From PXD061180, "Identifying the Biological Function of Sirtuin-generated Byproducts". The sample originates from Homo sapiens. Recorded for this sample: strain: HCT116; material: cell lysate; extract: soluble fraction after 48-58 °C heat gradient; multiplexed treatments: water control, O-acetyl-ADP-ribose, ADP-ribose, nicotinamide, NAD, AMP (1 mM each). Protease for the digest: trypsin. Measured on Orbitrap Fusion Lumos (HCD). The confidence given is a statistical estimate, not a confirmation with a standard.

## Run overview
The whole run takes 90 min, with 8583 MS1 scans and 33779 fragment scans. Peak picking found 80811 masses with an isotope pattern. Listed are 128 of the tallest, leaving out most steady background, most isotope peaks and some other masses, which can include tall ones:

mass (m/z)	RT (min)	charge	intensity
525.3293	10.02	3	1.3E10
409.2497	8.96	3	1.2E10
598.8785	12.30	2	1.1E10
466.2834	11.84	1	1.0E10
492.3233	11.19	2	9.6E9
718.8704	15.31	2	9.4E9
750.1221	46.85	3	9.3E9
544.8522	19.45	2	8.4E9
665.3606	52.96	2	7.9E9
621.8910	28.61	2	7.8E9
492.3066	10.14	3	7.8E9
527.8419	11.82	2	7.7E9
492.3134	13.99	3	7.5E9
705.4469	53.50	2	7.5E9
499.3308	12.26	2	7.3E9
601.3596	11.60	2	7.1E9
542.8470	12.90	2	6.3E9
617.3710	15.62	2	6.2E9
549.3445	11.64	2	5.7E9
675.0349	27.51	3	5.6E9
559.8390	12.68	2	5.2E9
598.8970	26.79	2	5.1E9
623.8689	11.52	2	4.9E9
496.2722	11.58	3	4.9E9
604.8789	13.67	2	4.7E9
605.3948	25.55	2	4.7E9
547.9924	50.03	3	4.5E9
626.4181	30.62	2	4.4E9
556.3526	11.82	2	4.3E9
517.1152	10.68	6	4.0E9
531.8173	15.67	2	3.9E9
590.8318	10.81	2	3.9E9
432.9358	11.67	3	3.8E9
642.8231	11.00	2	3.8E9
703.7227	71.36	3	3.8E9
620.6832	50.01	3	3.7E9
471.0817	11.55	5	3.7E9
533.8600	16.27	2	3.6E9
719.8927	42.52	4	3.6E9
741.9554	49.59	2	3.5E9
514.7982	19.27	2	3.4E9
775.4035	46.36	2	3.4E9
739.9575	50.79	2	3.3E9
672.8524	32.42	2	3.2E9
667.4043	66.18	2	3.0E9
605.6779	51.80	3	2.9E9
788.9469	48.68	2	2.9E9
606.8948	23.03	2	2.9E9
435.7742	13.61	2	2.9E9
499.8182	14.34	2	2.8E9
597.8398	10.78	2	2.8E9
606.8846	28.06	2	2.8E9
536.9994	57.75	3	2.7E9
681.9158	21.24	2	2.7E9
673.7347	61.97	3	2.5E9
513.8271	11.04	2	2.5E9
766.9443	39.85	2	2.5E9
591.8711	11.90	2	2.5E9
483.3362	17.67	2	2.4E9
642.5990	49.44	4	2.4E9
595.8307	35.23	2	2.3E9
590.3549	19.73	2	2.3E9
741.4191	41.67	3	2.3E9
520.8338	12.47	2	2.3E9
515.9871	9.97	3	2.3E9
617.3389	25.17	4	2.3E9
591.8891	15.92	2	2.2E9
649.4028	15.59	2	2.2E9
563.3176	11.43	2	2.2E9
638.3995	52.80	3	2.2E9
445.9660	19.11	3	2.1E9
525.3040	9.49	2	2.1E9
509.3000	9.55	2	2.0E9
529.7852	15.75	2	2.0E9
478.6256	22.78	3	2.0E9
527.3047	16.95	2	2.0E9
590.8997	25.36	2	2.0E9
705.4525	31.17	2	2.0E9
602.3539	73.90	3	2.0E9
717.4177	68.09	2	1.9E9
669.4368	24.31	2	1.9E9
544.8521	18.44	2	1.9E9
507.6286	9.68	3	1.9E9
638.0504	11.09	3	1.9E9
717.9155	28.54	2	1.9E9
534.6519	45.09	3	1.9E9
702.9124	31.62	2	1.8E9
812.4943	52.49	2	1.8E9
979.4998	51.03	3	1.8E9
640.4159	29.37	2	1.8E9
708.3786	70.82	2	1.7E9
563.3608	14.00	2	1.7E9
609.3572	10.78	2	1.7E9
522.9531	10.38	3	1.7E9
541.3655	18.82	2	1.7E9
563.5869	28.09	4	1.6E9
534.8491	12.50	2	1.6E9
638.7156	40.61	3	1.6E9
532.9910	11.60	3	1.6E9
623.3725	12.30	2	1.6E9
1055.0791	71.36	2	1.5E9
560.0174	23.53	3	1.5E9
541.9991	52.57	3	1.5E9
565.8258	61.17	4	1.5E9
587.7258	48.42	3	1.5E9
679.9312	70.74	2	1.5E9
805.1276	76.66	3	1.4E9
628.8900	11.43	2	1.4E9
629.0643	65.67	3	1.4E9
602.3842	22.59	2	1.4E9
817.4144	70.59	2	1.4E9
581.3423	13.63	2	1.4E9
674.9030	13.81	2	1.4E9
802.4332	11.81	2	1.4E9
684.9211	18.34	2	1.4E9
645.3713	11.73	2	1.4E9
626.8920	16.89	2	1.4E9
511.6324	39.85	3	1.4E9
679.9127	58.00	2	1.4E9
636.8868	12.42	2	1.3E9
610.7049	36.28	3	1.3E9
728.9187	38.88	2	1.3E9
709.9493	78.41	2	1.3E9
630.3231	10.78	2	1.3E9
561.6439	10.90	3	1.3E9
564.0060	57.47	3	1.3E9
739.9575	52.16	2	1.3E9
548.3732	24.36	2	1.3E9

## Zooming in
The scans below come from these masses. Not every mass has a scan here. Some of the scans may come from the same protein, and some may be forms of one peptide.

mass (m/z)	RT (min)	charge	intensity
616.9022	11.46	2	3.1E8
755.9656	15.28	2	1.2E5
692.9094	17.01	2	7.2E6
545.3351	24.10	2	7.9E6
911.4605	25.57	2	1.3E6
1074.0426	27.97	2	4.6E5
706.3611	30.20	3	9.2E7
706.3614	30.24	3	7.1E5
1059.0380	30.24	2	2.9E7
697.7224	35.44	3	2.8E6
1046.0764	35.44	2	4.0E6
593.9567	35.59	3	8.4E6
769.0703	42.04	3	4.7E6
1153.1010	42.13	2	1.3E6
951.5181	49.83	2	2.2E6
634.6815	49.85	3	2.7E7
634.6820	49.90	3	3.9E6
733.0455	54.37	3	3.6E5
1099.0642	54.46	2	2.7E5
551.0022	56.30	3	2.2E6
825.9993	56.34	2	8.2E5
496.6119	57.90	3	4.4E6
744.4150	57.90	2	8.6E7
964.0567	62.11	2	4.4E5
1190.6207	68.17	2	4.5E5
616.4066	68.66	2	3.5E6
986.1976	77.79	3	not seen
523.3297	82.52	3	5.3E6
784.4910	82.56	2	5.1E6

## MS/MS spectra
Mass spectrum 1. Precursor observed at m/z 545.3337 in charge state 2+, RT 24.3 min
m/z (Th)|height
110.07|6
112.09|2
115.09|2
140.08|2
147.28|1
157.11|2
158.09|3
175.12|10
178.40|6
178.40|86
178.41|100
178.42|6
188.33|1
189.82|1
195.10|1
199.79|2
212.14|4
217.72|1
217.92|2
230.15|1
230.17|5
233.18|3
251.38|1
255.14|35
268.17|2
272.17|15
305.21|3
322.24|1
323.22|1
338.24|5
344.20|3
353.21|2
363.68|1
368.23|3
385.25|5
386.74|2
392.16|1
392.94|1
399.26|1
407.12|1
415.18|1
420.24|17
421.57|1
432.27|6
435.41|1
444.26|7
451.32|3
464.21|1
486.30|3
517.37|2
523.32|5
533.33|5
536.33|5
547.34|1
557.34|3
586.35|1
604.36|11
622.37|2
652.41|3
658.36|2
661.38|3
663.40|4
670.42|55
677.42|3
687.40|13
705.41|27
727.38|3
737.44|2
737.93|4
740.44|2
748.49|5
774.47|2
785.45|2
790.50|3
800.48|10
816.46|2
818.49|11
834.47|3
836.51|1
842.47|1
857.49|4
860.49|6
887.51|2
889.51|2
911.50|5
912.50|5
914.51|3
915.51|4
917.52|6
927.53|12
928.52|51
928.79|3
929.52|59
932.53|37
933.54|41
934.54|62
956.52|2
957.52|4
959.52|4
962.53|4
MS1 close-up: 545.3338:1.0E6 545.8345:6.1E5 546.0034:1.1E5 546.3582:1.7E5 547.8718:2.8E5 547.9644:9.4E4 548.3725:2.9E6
Peptide candidates:
1) (+304.21)-DLATLPR | 99%
Source protein: Protein Daple (CCDC88C, Q9P219)
Peak annotations:
| m/z | ion |
|---|---|
| 112.09 | immonium R-NH3 |
| 157.11 | y1-H2O |
| 158.09 | y1-NH3 |
| 175.12 | y1 |
| 255.14 | y2-NH3 |
| 272.17 | y2 |
| 305.21 | tag ion |
| 368.23 | y3-NH3 |
| 385.25 | y3 |
| 399.26 | internal LATL |
| 420.24 | b1 |
| 486.30 | y4 |
| 533.33 | b2 |
| 536.33 | parent-H2O++ |
| 557.34 | y5 |
| 586.35 | b3-H2O |
| 604.36 | b3 |
| 652.41 | y6-H2O |
| 670.42 | y6 |
| 677.42 | a4 |
| 687.40 | b4-H2O |
| 705.41 | b4 |
| 790.50 | a5 |
| 800.48 | b5-H2O |
| 818.49 | b5 |

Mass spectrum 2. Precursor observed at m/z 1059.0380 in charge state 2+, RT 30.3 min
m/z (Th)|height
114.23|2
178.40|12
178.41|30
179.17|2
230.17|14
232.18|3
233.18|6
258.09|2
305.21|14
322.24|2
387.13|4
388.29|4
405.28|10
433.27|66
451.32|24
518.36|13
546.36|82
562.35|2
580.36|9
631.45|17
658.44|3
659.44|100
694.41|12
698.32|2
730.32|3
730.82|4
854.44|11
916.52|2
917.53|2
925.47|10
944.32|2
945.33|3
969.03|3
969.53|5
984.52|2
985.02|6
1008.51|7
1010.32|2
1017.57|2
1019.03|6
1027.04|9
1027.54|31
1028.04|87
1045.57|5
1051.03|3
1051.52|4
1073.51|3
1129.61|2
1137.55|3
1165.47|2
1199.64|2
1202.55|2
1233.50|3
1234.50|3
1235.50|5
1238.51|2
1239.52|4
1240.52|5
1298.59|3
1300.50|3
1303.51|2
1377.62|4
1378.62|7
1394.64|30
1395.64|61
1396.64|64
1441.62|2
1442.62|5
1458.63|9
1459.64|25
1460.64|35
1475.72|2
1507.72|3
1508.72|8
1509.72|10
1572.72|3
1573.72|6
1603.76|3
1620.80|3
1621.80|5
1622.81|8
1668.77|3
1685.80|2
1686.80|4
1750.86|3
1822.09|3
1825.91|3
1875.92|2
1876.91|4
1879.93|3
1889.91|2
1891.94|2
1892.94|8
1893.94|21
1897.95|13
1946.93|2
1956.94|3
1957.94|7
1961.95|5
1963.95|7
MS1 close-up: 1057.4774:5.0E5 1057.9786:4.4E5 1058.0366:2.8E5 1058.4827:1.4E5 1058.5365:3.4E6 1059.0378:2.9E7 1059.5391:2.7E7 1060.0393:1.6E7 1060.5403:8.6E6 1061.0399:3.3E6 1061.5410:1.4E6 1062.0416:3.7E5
Peptide candidates:
1) (+304.21)-QLLPC(+57.02)EM(+15.99)AC(+57.02)NEK(+304.21) | 99%
Source protein: N-acetylneuraminate-9-phosphate synthase (NANS, Q9NR45)
Peak annotations:
| m/z | ion |
|---|---|
| 305.21 | tag ion |
| 387.13 | internal PC(+57.02)E |
| 405.28 | a1 |
| 433.27 | b1 |
| 451.32 | y1 |
| 518.36 | a2 |
| 546.36 | b2 |
| 562.35 | y2-H2O |
| 580.36 | y2 |
| 631.45 | a3 |
| 659.44 | b3 |
| 694.41 | y3 |
| 854.44 | y4 |
| 916.52 | b5 |
| 917.53 | b5 isotope |
| 925.47 | y5 |
| 1008.51 | y6-CH4SO |
| 1017.57 | a6 |
| 1027.04 | parent-CH4SO++ |
| 1045.57 | b6 |
| 1137.55 | y7-CH4SO |
| 1199.64 | b8-CH4SO |
| 1394.64 | y9-CH4SO |
| 1441.62 | y9-NH3 |
| 1458.63 | y9 |
| 1507.72 | y10-CH4SO |
| 1620.80 | y11-CH4SO |

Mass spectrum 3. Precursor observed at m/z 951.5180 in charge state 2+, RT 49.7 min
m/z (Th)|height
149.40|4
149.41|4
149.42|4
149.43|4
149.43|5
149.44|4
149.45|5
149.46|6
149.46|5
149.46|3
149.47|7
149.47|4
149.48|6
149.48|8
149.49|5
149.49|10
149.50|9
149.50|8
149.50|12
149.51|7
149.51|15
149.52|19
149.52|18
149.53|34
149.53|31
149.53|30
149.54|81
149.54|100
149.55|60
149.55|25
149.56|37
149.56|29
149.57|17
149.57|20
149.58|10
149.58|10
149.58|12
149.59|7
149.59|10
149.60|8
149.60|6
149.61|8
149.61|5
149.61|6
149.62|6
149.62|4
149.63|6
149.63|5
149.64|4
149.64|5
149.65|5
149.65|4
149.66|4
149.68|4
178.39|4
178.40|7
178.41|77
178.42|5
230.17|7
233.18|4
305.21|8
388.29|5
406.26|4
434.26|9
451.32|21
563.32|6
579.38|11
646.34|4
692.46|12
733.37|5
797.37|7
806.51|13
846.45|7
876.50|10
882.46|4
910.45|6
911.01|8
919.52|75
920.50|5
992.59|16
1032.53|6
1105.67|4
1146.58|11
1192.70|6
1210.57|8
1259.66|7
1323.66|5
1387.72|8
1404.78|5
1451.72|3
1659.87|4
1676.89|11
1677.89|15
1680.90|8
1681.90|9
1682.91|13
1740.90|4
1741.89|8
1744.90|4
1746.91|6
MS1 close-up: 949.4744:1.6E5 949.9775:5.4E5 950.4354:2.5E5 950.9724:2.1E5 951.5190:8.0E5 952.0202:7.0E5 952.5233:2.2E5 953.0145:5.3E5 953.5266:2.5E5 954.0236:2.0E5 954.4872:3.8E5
Peptide candidates:
1) (+304.21)-EM(+15.99)ESIWNLQK(+304.21) | 90%
Source protein: FMR1-interacting protein NUFIP2 (NUFIP2, Q7Z417)
Peak annotations:
| m/z | ion |
|---|---|
| 305.21 | tag ion |
| 406.26 | a1 |
| 434.26 | b1 |
| 451.32 | y1 |
| 579.38 | y2 |
| 646.34 | b3-CH4SO |
| 692.46 | y3 |
| 733.37 | b4-CH4SO |
| 797.37 | b4 |
| 806.51 | y4 |
| 846.45 | b5-CH4SO |
| 882.46 | a5 |
| 910.45 | b5 |
| 919.52 | parent-CH4SO++ |
| 992.59 | y5 |
| 1032.53 | b6-CH4SO |
| 1105.67 | y6 |
| 1146.58 | b7-CH4SO |
| 1192.70 | y7 |
| 1210.57 | b7 |
| 1259.66 | b8-CH4SO |
| 1323.66 | b8 |
| 1387.72 | b9-CH4SO |
| 1404.78 | y9-CH4SO |
| 1451.72 | b9 |

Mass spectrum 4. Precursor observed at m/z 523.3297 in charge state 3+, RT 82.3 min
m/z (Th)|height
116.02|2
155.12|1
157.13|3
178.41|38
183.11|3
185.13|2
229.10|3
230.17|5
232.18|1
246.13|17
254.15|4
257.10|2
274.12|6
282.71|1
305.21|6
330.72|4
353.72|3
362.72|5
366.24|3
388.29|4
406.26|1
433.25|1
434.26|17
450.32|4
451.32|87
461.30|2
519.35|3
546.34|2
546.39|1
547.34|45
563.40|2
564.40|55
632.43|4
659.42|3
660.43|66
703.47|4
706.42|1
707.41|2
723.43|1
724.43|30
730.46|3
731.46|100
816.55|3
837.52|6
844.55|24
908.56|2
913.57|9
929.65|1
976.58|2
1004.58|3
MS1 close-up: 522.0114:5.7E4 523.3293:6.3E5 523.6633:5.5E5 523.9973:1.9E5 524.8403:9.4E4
Peptide candidates:
1) (+304.21)-ELLALC(+57.02)LK(+304.21) | 99%
Source protein: 60S ribosomal export protein NMD3 (NMD3, Q96D46)
Peak annotations:
| m/z | ion |
|---|---|
| 157.13 | internal LA-CO |
| 185.13 | internal LA |
| 246.13 | internal LC(+57.02)-CO |
| 274.12 | internal LC(+57.02) |
| 282.71 | y2++ |
| 305.21 | tag ion |
| 362.72 | y3++ |
| 406.26 | a1 |
| 434.26 | b1 |
| 451.32 | y1 |
| 519.35 | a2 |
| 546.39 | y2-H2O |
| 547.34 | b2 |
| 564.40 | y2 |
| 632.43 | a3 |
| 660.43 | b3 |
| 703.47 | a4 |
| 706.42 | y3-H2O |
| 707.41 | y3-NH3 |
| 724.43 | y3 |
| 731.46 | b4 |
| 816.55 | a5 |
| 837.52 | y4 |
| 844.55 | b5 |
| 908.56 | y5 |
| 976.58 | a6 |
| 1004.58 | b6 |

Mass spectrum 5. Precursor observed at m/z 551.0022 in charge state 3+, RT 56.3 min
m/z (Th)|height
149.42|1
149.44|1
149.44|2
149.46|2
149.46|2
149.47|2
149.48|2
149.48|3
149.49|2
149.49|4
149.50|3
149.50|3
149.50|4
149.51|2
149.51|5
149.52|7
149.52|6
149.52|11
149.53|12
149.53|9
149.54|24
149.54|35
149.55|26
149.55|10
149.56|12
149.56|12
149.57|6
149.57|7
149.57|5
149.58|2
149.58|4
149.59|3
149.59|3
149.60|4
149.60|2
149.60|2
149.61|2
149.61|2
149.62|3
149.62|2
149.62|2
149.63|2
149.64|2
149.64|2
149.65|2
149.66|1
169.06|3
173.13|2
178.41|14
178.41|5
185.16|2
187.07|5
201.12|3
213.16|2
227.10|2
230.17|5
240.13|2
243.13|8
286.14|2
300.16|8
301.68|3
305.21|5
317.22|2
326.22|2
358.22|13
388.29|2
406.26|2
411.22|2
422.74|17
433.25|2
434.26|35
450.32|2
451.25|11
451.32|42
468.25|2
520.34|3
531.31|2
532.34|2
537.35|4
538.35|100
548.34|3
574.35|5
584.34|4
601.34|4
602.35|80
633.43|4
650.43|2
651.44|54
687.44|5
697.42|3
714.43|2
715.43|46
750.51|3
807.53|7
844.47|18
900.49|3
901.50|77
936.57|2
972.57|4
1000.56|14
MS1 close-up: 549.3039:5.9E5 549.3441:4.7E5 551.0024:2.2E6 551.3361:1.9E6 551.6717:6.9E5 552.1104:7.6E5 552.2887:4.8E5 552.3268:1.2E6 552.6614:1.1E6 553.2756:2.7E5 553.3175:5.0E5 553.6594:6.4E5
Peptide candidates:
1) (+304.21)-EPALEGVLSK(+304.21) | 99%
Source protein: Oxysterol-binding protein-related protein 10 (OSBPL10, Q9BXB5)
Peak annotations:
| m/z | ion |
|---|---|
| 169.06 | internal EG-H2O |
| 173.13 | internal LS-CO |
| 185.16 | internal VL-CO |
| 187.07 | internal EG |
| 201.12 | internal LS |
| 213.16 | internal VL |
| 243.13 | internal LE |
| 286.14 | internal EGV |
| 300.16 | internal LEG |
| 305.21 | tag ion |
| 317.22 | y3-H2O++ |
| 326.22 | y3++ |
| 406.26 | a1 |
| 411.22 | internal PALE |
| 434.26 | b1 |
| 451.32 | y1 |
| 468.25 | internal PALEG |
| 520.34 | y2-H2O |
| 531.31 | b2 |
| 538.35 | y2 |
| 574.35 | a3 |
| 584.34 | b3-H2O |
| 602.35 | b3 |
| 633.43 | y3-H2O |
| 651.44 | y3 |
| 687.44 | a4 |
| 697.42 | b4-H2O |
| 715.43 | b4 |
| 750.51 | y4 |
| 807.53 | y5 |
| 844.47 | b5 |
| 901.50 | b6 |
| 936.57 | y6 |
| 972.57 | a7 |
| 1000.56 | b7 |

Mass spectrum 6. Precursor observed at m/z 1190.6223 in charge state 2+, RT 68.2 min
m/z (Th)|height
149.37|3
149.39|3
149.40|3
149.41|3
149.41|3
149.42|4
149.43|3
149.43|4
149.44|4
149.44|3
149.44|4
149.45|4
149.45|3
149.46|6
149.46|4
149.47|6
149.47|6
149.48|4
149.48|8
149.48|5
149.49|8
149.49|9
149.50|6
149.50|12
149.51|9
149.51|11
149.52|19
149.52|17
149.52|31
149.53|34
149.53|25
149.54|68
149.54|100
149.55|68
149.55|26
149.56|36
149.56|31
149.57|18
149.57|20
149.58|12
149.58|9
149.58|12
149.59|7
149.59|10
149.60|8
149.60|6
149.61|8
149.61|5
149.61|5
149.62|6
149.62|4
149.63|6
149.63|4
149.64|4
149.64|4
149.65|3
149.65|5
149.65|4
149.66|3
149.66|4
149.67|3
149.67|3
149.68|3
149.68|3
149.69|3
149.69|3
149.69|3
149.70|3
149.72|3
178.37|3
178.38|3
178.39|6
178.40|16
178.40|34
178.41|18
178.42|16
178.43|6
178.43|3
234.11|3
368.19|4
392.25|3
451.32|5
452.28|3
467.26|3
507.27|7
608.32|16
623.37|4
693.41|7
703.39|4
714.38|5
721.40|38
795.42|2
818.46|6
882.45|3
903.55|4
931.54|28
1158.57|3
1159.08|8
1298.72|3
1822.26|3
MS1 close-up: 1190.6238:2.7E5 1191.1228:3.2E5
Peptide candidates:
1) (+304.21)-SDTIPIPNGVVTNNSGYITN | 60%
Source protein: FMR1-interacting protein NUFIP2 (NUFIP2, Q7Z417), if the peptide is right
Peak annotations:
| m/z | ion |
|---|---|
| 234.11 | y2 |
| 392.25 | b1 |
| 507.27 | b2 |
| 608.32 | b3 |
| 693.41 | a4 |
| 703.39 | b4-H2O |
| 721.40 | b4 |
| 818.46 | b5 |
| 903.55 | a6 |
| 931.54 | b6 |
| 1298.72 | b10 |

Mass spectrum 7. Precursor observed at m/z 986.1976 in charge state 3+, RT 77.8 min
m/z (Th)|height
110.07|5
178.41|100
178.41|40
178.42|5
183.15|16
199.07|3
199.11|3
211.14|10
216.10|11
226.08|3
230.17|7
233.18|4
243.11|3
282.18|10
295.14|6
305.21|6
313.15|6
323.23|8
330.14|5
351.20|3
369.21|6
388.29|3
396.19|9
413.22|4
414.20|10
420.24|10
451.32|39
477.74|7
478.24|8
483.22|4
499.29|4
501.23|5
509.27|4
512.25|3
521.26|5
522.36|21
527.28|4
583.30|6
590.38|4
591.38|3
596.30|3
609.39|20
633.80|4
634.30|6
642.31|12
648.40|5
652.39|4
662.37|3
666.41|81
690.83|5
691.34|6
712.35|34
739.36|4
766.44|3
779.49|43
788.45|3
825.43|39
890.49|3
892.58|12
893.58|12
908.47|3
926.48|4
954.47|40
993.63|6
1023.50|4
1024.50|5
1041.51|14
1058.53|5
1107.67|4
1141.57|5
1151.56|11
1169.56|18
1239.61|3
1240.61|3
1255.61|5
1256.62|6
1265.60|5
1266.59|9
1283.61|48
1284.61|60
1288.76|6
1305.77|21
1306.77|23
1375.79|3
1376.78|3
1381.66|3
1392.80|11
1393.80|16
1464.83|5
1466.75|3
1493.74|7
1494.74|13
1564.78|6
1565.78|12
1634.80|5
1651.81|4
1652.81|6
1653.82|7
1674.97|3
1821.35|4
Peptide candidates:
1) (+304.21)-DYEIESQNPLASPTNTLLGSAK(+304.21) | 99%
Source protein: FMR1-interacting protein NUFIP2 (NUFIP2, Q7Z417)
Peak annotations:
| m/z | ion |
|---|---|
| 183.15 | internal PL-CO |
| 199.11 | internal PT |
| 211.14 | internal PL |
| 216.10 | internal SQ |
| 243.11 | internal QN |
| 282.18 | internal PLA |
| 295.14 | internal PTN-H2O |
| 305.21 | tag ion |
| 313.15 | internal PTN |
| 330.14 | internal SQN |
| 369.21 | internal PLAS |
| 414.20 | internal PTNT |
| 420.24 | b1 |
| 451.32 | y1 |
| 522.36 | y2 |
| 527.28 | internal PTNTL |
| 583.30 | b2 |
| 591.38 | y3-H2O |
| 609.39 | y3 |
| 648.40 | y4-H2O |
| 666.41 | y4 |
| 712.35 | b3 |
| 779.49 | y5 |
| 825.43 | b4 |
| 892.58 | y6 |
| 893.58 | y6 isotope |
| 926.48 | a5 |
| 954.47 | b5 |
| 993.63 | y7 |
| 1023.50 | b6-H2O |
| 1041.51 | b6 |
| 1107.67 | y8 |
| 1141.57 | a7 |
| 1151.56 | b7-H2O |
| 1169.56 | b7 |
| 1255.61 | a8 |
| 1256.62 | a8 isotope |
| 1265.60 | b8-H2O |
| 1266.59 | b8-NH3 |
| 1283.61 | b8 |
| 1284.61 | b8 isotope |
| 1305.77 | y10 |
| 1306.77 | y10 isotope |
| 1392.80 | y11 |
| 1393.80 | y11 isotope |
| 1493.74 | b10 |
| 1564.78 | b11 |
| 1634.80 | b12-NH3 |
| 1651.81 | b12 |
| 1652.81 | b12 isotope |
| 1653.82 | b12 2nd isotope |

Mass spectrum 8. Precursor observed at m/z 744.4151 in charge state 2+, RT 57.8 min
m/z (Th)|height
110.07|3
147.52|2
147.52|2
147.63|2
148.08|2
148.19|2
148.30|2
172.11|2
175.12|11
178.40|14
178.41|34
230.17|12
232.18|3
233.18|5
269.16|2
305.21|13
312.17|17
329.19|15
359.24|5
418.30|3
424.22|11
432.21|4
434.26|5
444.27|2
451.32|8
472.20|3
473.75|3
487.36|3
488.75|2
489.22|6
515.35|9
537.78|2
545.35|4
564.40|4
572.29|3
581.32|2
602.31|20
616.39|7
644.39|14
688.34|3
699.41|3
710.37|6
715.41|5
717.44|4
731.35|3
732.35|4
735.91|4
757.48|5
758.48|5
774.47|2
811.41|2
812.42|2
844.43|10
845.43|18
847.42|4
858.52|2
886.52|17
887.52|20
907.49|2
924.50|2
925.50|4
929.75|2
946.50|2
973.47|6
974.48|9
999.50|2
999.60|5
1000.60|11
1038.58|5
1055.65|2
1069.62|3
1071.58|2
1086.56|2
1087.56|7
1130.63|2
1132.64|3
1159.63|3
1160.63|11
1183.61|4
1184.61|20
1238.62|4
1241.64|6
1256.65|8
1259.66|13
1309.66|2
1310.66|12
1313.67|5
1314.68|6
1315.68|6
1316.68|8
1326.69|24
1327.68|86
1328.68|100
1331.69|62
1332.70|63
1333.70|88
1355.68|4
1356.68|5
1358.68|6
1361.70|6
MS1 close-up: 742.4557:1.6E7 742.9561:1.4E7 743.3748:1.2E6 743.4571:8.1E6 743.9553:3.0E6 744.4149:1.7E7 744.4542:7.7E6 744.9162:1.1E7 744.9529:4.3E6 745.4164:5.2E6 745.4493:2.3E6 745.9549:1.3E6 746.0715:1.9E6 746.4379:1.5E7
Peptide candidates:
1) (+304.21)-PLELELC(+57.02)PGR | 99%
Source protein: N-acetylneuraminate-9-phosphate synthase (NANS, Q9NR45)
Peak annotations:
| m/z | ion |
|---|---|
| 175.12 | y1 |
| 305.21 | tag ion |
| 312.17 | y3-NH3 |
| 329.19 | y3 |
| 472.20 | y4-NH3 |
| 487.36 | a2 |
| 489.22 | y4 |
| 515.35 | b2 |
| 602.31 | y5 |
| 616.39 | a3 |
| 644.39 | b3 |
| 731.35 | y6 |
| 757.48 | b4 |
| 844.43 | y7 |
| 858.52 | a5 |
| 886.52 | b5 |
| 973.47 | y8 |
| 999.60 | b6 |
| 1086.56 | y9 |
| 1159.63 | b7 |
Another precursor seems to contribute: (+304.21)-LLQDQLDAIR (2+), giving y3 359.24, y6 715.41, b4 774.47, y9 1071.58, b7 1130.63

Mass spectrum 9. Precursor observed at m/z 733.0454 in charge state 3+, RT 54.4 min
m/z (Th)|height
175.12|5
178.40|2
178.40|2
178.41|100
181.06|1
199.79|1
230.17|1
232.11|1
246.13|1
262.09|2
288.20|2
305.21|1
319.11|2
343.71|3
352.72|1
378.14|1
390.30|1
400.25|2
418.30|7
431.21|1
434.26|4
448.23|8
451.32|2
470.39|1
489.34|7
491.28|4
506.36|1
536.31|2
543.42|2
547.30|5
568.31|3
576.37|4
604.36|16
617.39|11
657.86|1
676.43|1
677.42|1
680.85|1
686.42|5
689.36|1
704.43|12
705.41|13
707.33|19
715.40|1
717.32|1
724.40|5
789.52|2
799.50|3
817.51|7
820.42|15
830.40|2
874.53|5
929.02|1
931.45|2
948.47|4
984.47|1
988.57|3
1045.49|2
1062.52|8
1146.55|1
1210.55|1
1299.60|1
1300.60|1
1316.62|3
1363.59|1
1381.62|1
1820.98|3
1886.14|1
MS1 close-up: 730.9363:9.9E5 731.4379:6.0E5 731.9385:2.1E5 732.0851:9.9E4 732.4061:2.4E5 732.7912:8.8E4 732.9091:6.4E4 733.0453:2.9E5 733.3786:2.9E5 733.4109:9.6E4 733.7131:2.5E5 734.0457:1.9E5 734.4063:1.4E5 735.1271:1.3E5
Peptide candidates:
1) (+304.21)-LAQSLGNM(+15.99)NQIC(+57.02)VC(+57.02)IR | 99%
Source protein: 60S ribosomal export protein NMD3 (NMD3, Q96D46)
Peak annotations:
| m/z | ion |
|---|---|
| 175.12 | y1 |
| 288.20 | y2 |
| 305.21 | tag ion |
| 319.11 | internal GNM(+15.99) |
| 390.30 | a1 |
| 418.30 | b1 |
| 431.21 | y3-NH3 |
| 448.23 | y3 |
| 489.34 | b2 |
| 547.30 | y4 |
| 617.39 | b3 |
| 676.43 | a4 |
| 686.42 | b4-H2O |
| 704.43 | b4 |
| 707.33 | y5 |
| 789.52 | a5 |
| 799.50 | b5-H2O |
| 817.51 | b5 |
| 820.42 | y6 |
| 874.53 | b6 |
| 931.45 | y7-NH3 |
| 948.47 | y7 |
| 988.57 | b7 |
| 1045.49 | y8-NH3 |
| 1062.52 | y8 |
| 1316.62 | y11-CH4SO |
| 1363.59 | y11-NH3 |

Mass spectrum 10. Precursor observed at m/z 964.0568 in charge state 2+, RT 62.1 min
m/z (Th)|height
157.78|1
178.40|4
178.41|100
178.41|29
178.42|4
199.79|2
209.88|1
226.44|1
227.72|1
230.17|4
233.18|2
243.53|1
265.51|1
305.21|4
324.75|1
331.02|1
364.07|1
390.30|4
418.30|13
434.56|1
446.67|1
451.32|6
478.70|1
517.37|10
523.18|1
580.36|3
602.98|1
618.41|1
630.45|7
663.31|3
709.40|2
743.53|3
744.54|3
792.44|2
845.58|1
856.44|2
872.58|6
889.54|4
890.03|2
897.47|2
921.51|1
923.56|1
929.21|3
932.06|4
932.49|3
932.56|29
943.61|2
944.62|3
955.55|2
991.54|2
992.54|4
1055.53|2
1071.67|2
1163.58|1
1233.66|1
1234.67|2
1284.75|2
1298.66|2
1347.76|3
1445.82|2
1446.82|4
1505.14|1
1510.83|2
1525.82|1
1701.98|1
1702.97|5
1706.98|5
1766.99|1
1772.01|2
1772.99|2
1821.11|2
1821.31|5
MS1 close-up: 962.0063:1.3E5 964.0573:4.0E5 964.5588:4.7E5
Peptide candidates:
1) (+304.21)-IVLLEAQM(+15.99)EEK(+304.21) | 99%
Source protein: Protein Daple (CCDC88C, Q9P219)
Peak annotations:
| m/z | ion |
|---|---|
| 305.21 | tag ion |
| 390.30 | a1 |
| 418.30 | b1 |
| 451.32 | y1 |
| 517.37 | b2 |
| 580.36 | y2 |
| 630.45 | b3 |
| 709.40 | y3 |
| 743.53 | b4 |
| 792.44 | y4-CH4SO |
| 856.44 | y4 |
| 872.58 | b5 |
| 932.06 | parent-CH4SO++ |
| 943.61 | b6 |
| 991.54 | y6-CH4SO |
| 1055.53 | y6 |
| 1071.67 | b7 |
| 1233.66 | y8-CH4SO |
| 1347.76 | b9 |
| 1445.82 | y10-CH4SO |

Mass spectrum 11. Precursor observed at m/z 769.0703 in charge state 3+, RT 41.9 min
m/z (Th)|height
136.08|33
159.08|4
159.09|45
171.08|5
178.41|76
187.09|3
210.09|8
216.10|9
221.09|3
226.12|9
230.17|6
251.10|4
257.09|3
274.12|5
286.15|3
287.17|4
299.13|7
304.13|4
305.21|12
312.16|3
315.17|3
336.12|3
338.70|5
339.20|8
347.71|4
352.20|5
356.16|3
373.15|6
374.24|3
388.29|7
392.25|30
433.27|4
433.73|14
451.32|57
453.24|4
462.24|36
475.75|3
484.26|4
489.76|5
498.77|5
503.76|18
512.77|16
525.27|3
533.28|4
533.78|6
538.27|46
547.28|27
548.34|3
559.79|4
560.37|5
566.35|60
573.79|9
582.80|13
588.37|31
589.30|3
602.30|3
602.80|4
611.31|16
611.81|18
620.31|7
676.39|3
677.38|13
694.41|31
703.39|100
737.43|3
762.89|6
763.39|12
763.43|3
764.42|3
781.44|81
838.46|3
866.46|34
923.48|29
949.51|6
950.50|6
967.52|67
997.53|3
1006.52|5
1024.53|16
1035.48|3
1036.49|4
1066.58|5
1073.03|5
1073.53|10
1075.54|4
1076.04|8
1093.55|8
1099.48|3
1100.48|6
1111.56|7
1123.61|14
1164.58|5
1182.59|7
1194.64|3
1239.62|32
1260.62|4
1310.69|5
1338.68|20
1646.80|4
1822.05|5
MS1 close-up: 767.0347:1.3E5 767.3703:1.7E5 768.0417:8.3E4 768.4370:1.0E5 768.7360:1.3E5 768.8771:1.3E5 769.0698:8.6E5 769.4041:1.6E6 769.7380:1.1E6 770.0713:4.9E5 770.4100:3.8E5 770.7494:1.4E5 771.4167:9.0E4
Peptide candidates:
1) (+304.21)-SPVDYGTSAGVWSQDK(+304.21) | 99%
Source protein: YTH domain-containing family protein 1 (YTHDF1, Q9BYJ9)
Peak annotations:
| m/z | ion |
|---|---|
| 136.08 | immonium Y |
| 159.08 | internal GT |
| 159.09 | immonium W |
| 216.10 | internal SQ |
| 221.09 | internal YG |
| 274.12 | internal WS |
| 286.15 | internal VW |
| 305.21 | tag ion |
| 312.16 | internal PVD |
| 315.17 | internal SAGV |
| 336.12 | internal DYG |
| 338.70 | y3-H2O++ |
| 347.71 | y3++ |
| 392.25 | b1 |
| 451.32 | y1 |
| 475.75 | y5-NH3++ |
| 484.26 | y5++ |
| 548.34 | y2-H2O |
| 560.37 | a3 |
| 566.35 | y2 |
| 588.37 | b3 |
| 676.39 | y3-H2O |
| 677.38 | y3-NH3 |
| 694.41 | y3 |
| 703.39 | b4 |
| 763.39 | parent-NH3+++ |
| 763.43 | y4-H2O |
| 781.44 | y4 |
| 838.46 | a5 |
| 866.46 | b5 |
| 923.48 | b6 |
| 949.51 | y5-H2O |
| 950.50 | y5-NH3 |
| 967.52 | y5 |
| 1006.52 | b7-H2O |
| 1024.53 | b7 |
| 1066.58 | y6 |
| 1093.55 | b8-H2O |
| 1111.56 | b8 |
| 1123.61 | y7 |
| 1164.58 | b9-H2O |
| 1182.59 | b9 |
| 1194.64 | y8 |
| 1239.62 | b10 |
| 1310.69 | a11 |
| 1338.68 | b11 |

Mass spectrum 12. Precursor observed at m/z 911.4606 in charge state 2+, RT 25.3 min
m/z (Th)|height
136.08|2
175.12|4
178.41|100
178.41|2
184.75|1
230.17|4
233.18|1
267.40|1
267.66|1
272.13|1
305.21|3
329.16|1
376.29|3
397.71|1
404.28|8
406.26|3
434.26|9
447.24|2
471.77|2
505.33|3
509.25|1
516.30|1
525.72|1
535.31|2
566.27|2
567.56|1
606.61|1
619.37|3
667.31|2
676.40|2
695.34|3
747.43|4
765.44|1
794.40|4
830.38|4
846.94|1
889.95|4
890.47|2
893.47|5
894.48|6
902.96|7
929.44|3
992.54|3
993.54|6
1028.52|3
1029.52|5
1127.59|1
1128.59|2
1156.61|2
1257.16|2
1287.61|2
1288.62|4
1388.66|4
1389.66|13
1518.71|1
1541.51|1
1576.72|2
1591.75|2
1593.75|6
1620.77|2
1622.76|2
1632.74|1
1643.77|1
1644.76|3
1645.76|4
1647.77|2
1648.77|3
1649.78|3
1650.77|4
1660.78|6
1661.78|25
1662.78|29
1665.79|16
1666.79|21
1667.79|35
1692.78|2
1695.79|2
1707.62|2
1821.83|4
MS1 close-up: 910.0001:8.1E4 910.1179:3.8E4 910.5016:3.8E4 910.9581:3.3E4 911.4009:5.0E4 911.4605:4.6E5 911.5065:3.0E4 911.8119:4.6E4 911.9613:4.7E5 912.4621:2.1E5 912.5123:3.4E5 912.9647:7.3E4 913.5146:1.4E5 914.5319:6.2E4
Peptide candidates:
1) (+304.21)-ETC(+57.02)VVVYTGYGNR | 99%
Source protein: Survival motor neuron protein (SMN1, Q16637)
Peak annotations:
| m/z | ion |
|---|---|
| 136.08 | immonium Y |
| 175.12 | y1 |
| 272.13 | y2-NH3 |
| 305.21 | tag ion |
| 329.16 | y3-NH3 |
| 406.26 | a1 |
| 434.26 | b1 |
| 509.25 | y4 |
| 535.31 | b2 |
| 566.27 | y5 |
| 667.31 | y6 |
| 695.34 | b3 |
| 794.40 | b4 |
| 830.38 | y7 |
| 893.47 | b5 |
| 894.48 | b5 isotope |
| 902.96 | parent-NH3++ |
| 929.44 | y8 |
| 992.54 | b6 |
| 1028.52 | y9 |
| 1127.59 | y10 |
| 1287.61 | y11 |
| 1388.66 | y12 |

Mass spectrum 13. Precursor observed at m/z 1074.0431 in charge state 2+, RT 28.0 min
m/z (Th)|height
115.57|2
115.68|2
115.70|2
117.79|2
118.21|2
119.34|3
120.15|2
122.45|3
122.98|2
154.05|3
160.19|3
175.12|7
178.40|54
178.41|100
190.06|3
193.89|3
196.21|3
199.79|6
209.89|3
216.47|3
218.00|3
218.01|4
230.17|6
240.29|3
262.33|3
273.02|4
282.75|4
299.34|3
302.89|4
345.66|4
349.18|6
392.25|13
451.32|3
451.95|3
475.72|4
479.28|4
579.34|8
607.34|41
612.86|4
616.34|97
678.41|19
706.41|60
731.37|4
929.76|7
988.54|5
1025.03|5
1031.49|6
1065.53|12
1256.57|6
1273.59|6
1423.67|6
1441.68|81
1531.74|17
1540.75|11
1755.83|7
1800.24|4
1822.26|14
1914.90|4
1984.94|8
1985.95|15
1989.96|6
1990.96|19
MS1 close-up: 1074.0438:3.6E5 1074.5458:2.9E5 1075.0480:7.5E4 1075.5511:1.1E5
Peptide candidates:
1) (+304.21)-SSQVPANQGWGDGPLSSR | 99%
Source protein: Ankyrin repeat and KH domain-containing protein 1 (ANKHD1, Q8IWZ3)
Peak annotations:
| m/z | ion |
|---|---|
| 175.12 | y1 |
| 349.18 | y3 |
| 392.25 | b1 |
| 479.28 | b2 |
| 579.34 | a3 |
| 607.34 | b3 |
| 616.34 | y6 |
| 678.41 | a4 |
| 706.41 | b4 |
| 731.37 | y7 |
| 988.54 | b7 |
| 1031.49 | y10 |
| 1065.53 | parent-NH3++ |
| 1256.57 | y12-NH3 |
| 1273.59 | y12 |
| 1423.67 | y14-H2O |
| 1441.68 | y14 |
| 1531.74 | b12 |
| 1540.75 | y15 |
| 1755.83 | y17 |

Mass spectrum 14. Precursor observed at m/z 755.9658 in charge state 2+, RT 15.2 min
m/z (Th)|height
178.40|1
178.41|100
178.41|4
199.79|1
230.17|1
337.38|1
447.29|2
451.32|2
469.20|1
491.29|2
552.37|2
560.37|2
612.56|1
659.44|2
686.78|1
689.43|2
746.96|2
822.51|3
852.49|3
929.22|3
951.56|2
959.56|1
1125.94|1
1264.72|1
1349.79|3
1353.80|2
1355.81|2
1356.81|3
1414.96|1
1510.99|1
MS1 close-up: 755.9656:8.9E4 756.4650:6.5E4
Peptide candidates:
1) (+304.21)-AAIVYHTK(+304.21) | 90%
Source protein: FMR1-interacting protein NUFIP2 (NUFIP2, Q7Z417)
Peak annotations:
| m/z | ion |
|---|---|
| 447.29 | b2 |
| 451.32 | y1 |
| 552.37 | y2 |
| 560.37 | b3 |
| 659.44 | b4 |
| 689.43 | y3 |
| 746.96 | parent-H2O++ |
| 822.51 | b5 |
| 852.49 | y4 |
| 951.56 | y5 |
| 959.56 | b6 |

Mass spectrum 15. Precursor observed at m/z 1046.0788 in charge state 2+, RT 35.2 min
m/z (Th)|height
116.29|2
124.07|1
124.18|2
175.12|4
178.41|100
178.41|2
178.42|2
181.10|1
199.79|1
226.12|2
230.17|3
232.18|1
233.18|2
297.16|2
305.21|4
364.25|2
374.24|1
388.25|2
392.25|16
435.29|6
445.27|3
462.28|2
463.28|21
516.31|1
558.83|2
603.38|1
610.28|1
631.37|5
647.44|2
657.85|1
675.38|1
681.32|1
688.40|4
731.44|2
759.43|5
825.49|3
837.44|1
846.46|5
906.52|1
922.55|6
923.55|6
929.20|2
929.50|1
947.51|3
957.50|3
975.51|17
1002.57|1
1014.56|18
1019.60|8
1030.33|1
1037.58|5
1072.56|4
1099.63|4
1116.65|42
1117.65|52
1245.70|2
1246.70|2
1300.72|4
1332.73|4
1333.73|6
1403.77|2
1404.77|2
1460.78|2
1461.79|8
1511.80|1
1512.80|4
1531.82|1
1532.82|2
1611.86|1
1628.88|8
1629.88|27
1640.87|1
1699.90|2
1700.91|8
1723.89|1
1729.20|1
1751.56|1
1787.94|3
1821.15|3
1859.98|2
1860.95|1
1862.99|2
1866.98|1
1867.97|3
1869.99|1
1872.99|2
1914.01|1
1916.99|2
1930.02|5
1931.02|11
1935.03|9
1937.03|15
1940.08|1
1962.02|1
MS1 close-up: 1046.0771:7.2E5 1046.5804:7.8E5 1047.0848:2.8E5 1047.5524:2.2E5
Peptide candidates:
1) (+304.21)-SAPAGASEPPPPGGVGLGIR | 99%
Source protein: Ankyrin repeat and KH domain-containing protein 1 (ANKHD1, Q8IWZ3)
Peak annotations:
| m/z | ion |
|---|---|
| 175.12 | y1 |
| 226.12 | internal PAG |
| 297.16 | internal APAG |
| 305.21 | tag ion |
| 364.25 | a1 |
| 392.25 | b1 |
| 435.29 | a2 |
| 445.27 | b2-H2O |
| 463.28 | b2 |
| 558.83 | y12++ |
| 603.38 | a4 |
| 631.37 | b4 |
| 688.40 | b5 |
| 731.44 | a6 |
| 759.43 | b6 |
| 825.49 | y9 |
| 846.46 | b7 |
| 922.55 | y10 |
| 923.55 | y10 isotope |
| 947.51 | a8 |
| 957.50 | b8-H2O |
| 975.51 | b8 |
| 1002.57 | y11-NH3 |
| 1019.60 | y11 |
| 1072.56 | b9 |
| 1099.63 | y12-NH3 |
| 1116.65 | y12 |
| 1117.65 | y12 isotope |
| 1245.70 | y13 |
| 1246.70 | y13 isotope |
| 1332.73 | y14 |
| 1333.73 | y14 isotope |
| 1403.77 | y15 |
| 1404.77 | y15 isotope |
| 1460.78 | y16 |
| 1531.82 | y17 |
| 1532.82 | y17 isotope |
| 1611.86 | y18-NH3 |
| 1628.88 | y18 |
| 1699.90 | y19 |

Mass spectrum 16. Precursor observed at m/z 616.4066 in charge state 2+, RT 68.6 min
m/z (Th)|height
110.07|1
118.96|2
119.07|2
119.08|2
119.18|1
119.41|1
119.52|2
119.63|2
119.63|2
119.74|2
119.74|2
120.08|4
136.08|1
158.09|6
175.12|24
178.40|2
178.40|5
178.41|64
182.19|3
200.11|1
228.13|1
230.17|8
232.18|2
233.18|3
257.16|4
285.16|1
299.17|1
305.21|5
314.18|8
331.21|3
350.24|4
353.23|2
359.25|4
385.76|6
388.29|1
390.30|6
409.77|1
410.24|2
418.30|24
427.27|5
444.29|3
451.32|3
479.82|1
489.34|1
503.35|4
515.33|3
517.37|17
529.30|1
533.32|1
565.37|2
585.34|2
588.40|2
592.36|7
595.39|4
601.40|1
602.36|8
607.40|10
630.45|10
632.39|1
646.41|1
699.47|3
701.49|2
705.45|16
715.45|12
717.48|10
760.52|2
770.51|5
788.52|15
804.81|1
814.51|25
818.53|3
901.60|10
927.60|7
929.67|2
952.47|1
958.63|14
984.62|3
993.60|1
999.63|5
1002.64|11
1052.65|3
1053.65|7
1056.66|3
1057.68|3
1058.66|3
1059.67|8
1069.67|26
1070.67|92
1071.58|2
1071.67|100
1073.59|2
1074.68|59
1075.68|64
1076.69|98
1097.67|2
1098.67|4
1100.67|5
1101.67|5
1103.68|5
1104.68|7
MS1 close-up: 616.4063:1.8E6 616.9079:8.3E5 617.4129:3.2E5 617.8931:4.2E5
Peptide candidates:
1) (+304.21)-LVISALGVR | 99%
Source protein: Coiled-coil domain-containing protein R3HCC1L (R3HCC1L, Q7Z5L2)
Peak annotations:
| m/z | ion |
|---|---|
| 158.09 | y1-NH3 |
| 175.12 | y1 |
| 257.16 | y2-NH3 |
| 305.21 | tag ion |
| 314.18 | y3-NH3 |
| 331.21 | y3 |
| 390.30 | a1 |
| 418.30 | b1 |
| 427.27 | y4-NH3 |
| 444.29 | y4 |
| 515.33 | y5 |
| 517.37 | b2 |
| 585.34 | y6-NH3 |
| 602.36 | y6 |
| 607.40 | parent-H2O++ |
| 630.45 | b3 |
| 699.47 | b4-H2O |
| 715.45 | y7 |
| 717.48 | b4 |
| 760.52 | a5 |
| 770.51 | b5-H2O |
| 788.52 | b5 |
| 814.51 | y8 |
| 901.60 | b6 |
| 958.63 | b7 |
| 1057.68 | b8 |

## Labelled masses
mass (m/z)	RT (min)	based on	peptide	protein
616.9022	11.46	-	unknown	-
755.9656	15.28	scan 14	(+304.21)-AAIVYHTK(+304.21)	NUFIP2
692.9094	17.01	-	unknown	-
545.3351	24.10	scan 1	(+304.21)-DLATLPR	CCDC88C
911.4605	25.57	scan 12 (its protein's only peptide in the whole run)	(+304.21)-ETC(+57.02)VVVYTGYGNR	SMN1 (rests on one peptide)
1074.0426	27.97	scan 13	(+304.21)-SSQVPANQGWGDGPLSSR	ANKHD1
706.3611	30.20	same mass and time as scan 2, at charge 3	(+304.21)-QLLPC(+57.02)EM(+15.99)AC(+57.02)NEK(+304.21)	NANS
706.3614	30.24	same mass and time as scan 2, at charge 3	(+304.21)-QLLPC(+57.02)EM(+15.99)AC(+57.02)NEK(+304.21)	NANS
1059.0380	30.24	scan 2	(+304.21)-QLLPC(+57.02)EM(+15.99)AC(+57.02)NEK(+304.21)	NANS
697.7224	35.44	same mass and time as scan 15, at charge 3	(+304.21)-SAPAGASEPPPPGGVGLGIR	ANKHD1
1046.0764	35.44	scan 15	(+304.21)-SAPAGASEPPPPGGVGLGIR	ANKHD1
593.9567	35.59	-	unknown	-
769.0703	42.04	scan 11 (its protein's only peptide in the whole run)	(+304.21)-SPVDYGTSAGVWSQDK(+304.21)	YTHDF1 (rests on one peptide)
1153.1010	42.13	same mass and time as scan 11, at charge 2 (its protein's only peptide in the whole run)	(+304.21)-SPVDYGTSAGVWSQDK(+304.21)	YTHDF1 (rests on one peptide)
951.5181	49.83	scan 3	(+304.21)-EM(+15.99)ESIWNLQK(+304.21)	NUFIP2
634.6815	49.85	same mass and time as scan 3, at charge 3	(+304.21)-EM(+15.99)ESIWNLQK(+304.21)	NUFIP2
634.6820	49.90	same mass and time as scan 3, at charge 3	(+304.21)-EM(+15.99)ESIWNLQK(+304.21)	NUFIP2
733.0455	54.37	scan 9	(+304.21)-LAQSLGNM(+15.99)NQIC(+57.02)VC(+57.02)IR	NMD3
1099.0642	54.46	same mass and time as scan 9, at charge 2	(+304.21)-LAQSLGNM(+15.99)NQIC(+57.02)VC(+57.02)IR	NMD3
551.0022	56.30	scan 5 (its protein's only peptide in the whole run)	(+304.21)-EPALEGVLSK(+304.21)	OSBPL10 (rests on one peptide)
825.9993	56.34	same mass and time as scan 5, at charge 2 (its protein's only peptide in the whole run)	(+304.21)-EPALEGVLSK(+304.21)	OSBPL10 (rests on one peptide)
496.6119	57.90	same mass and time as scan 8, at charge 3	(+304.21)-PLELELC(+57.02)PGR	NANS
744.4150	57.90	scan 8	(+304.21)-PLELELC(+57.02)PGR	NANS
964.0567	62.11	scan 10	(+304.21)-IVLLEAQM(+15.99)EEK(+304.21)	CCDC88C
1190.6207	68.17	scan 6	(+304.21)-SDTIPIPNGVVTNNSGYITN (uncertain)	NUFIP2, if the peptide is right
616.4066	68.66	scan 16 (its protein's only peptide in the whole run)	(+304.21)-LVISALGVR	R3HCC1L (rests on one peptide)
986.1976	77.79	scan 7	(+304.21)-DYEIESQNPLASPTNTLLGSAK(+304.21)	NUFIP2
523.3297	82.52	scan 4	(+304.21)-ELLALC(+57.02)LK(+304.21)	NMD3
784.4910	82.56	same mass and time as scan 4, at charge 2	(+304.21)-ELLALC(+57.02)LK(+304.21)	NMD3

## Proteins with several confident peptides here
- Scans 1 and 10: 2 peptides of Protein Daple (CCDC88C, Q9P219). These scans cover residues 979-989 and 1612-1618 of its 2028 residues.
- Scans 2 and 8: 2 peptides of N-acetylneuraminate-9-phosphate synthase (NANS, Q9NR45). These scans cover residues 2-11 and 279-290 of its 359 residues.
- Scans 3, 7 and 14: 3 peptides of FMR1-interacting protein NUFIP2 (NUFIP2, Q7Z417). These scans cover residues 618-639 and 660-677 of its 695 residues. Scan 6 may belong here too.
- Scans 4 and 9: 2 peptides of 60S ribosomal export protein NMD3 (NMD3, Q96D46). These scans cover residues 77-84 and 261-276 of its 503 residues.
- Scans 13 and 15: 2 peptides of Ankyrin repeat and KH domain-containing protein 1 (ANKHD1, Q8IWZ3). These scans cover residues 23-42 and 2219-2236 of its 2542 residues.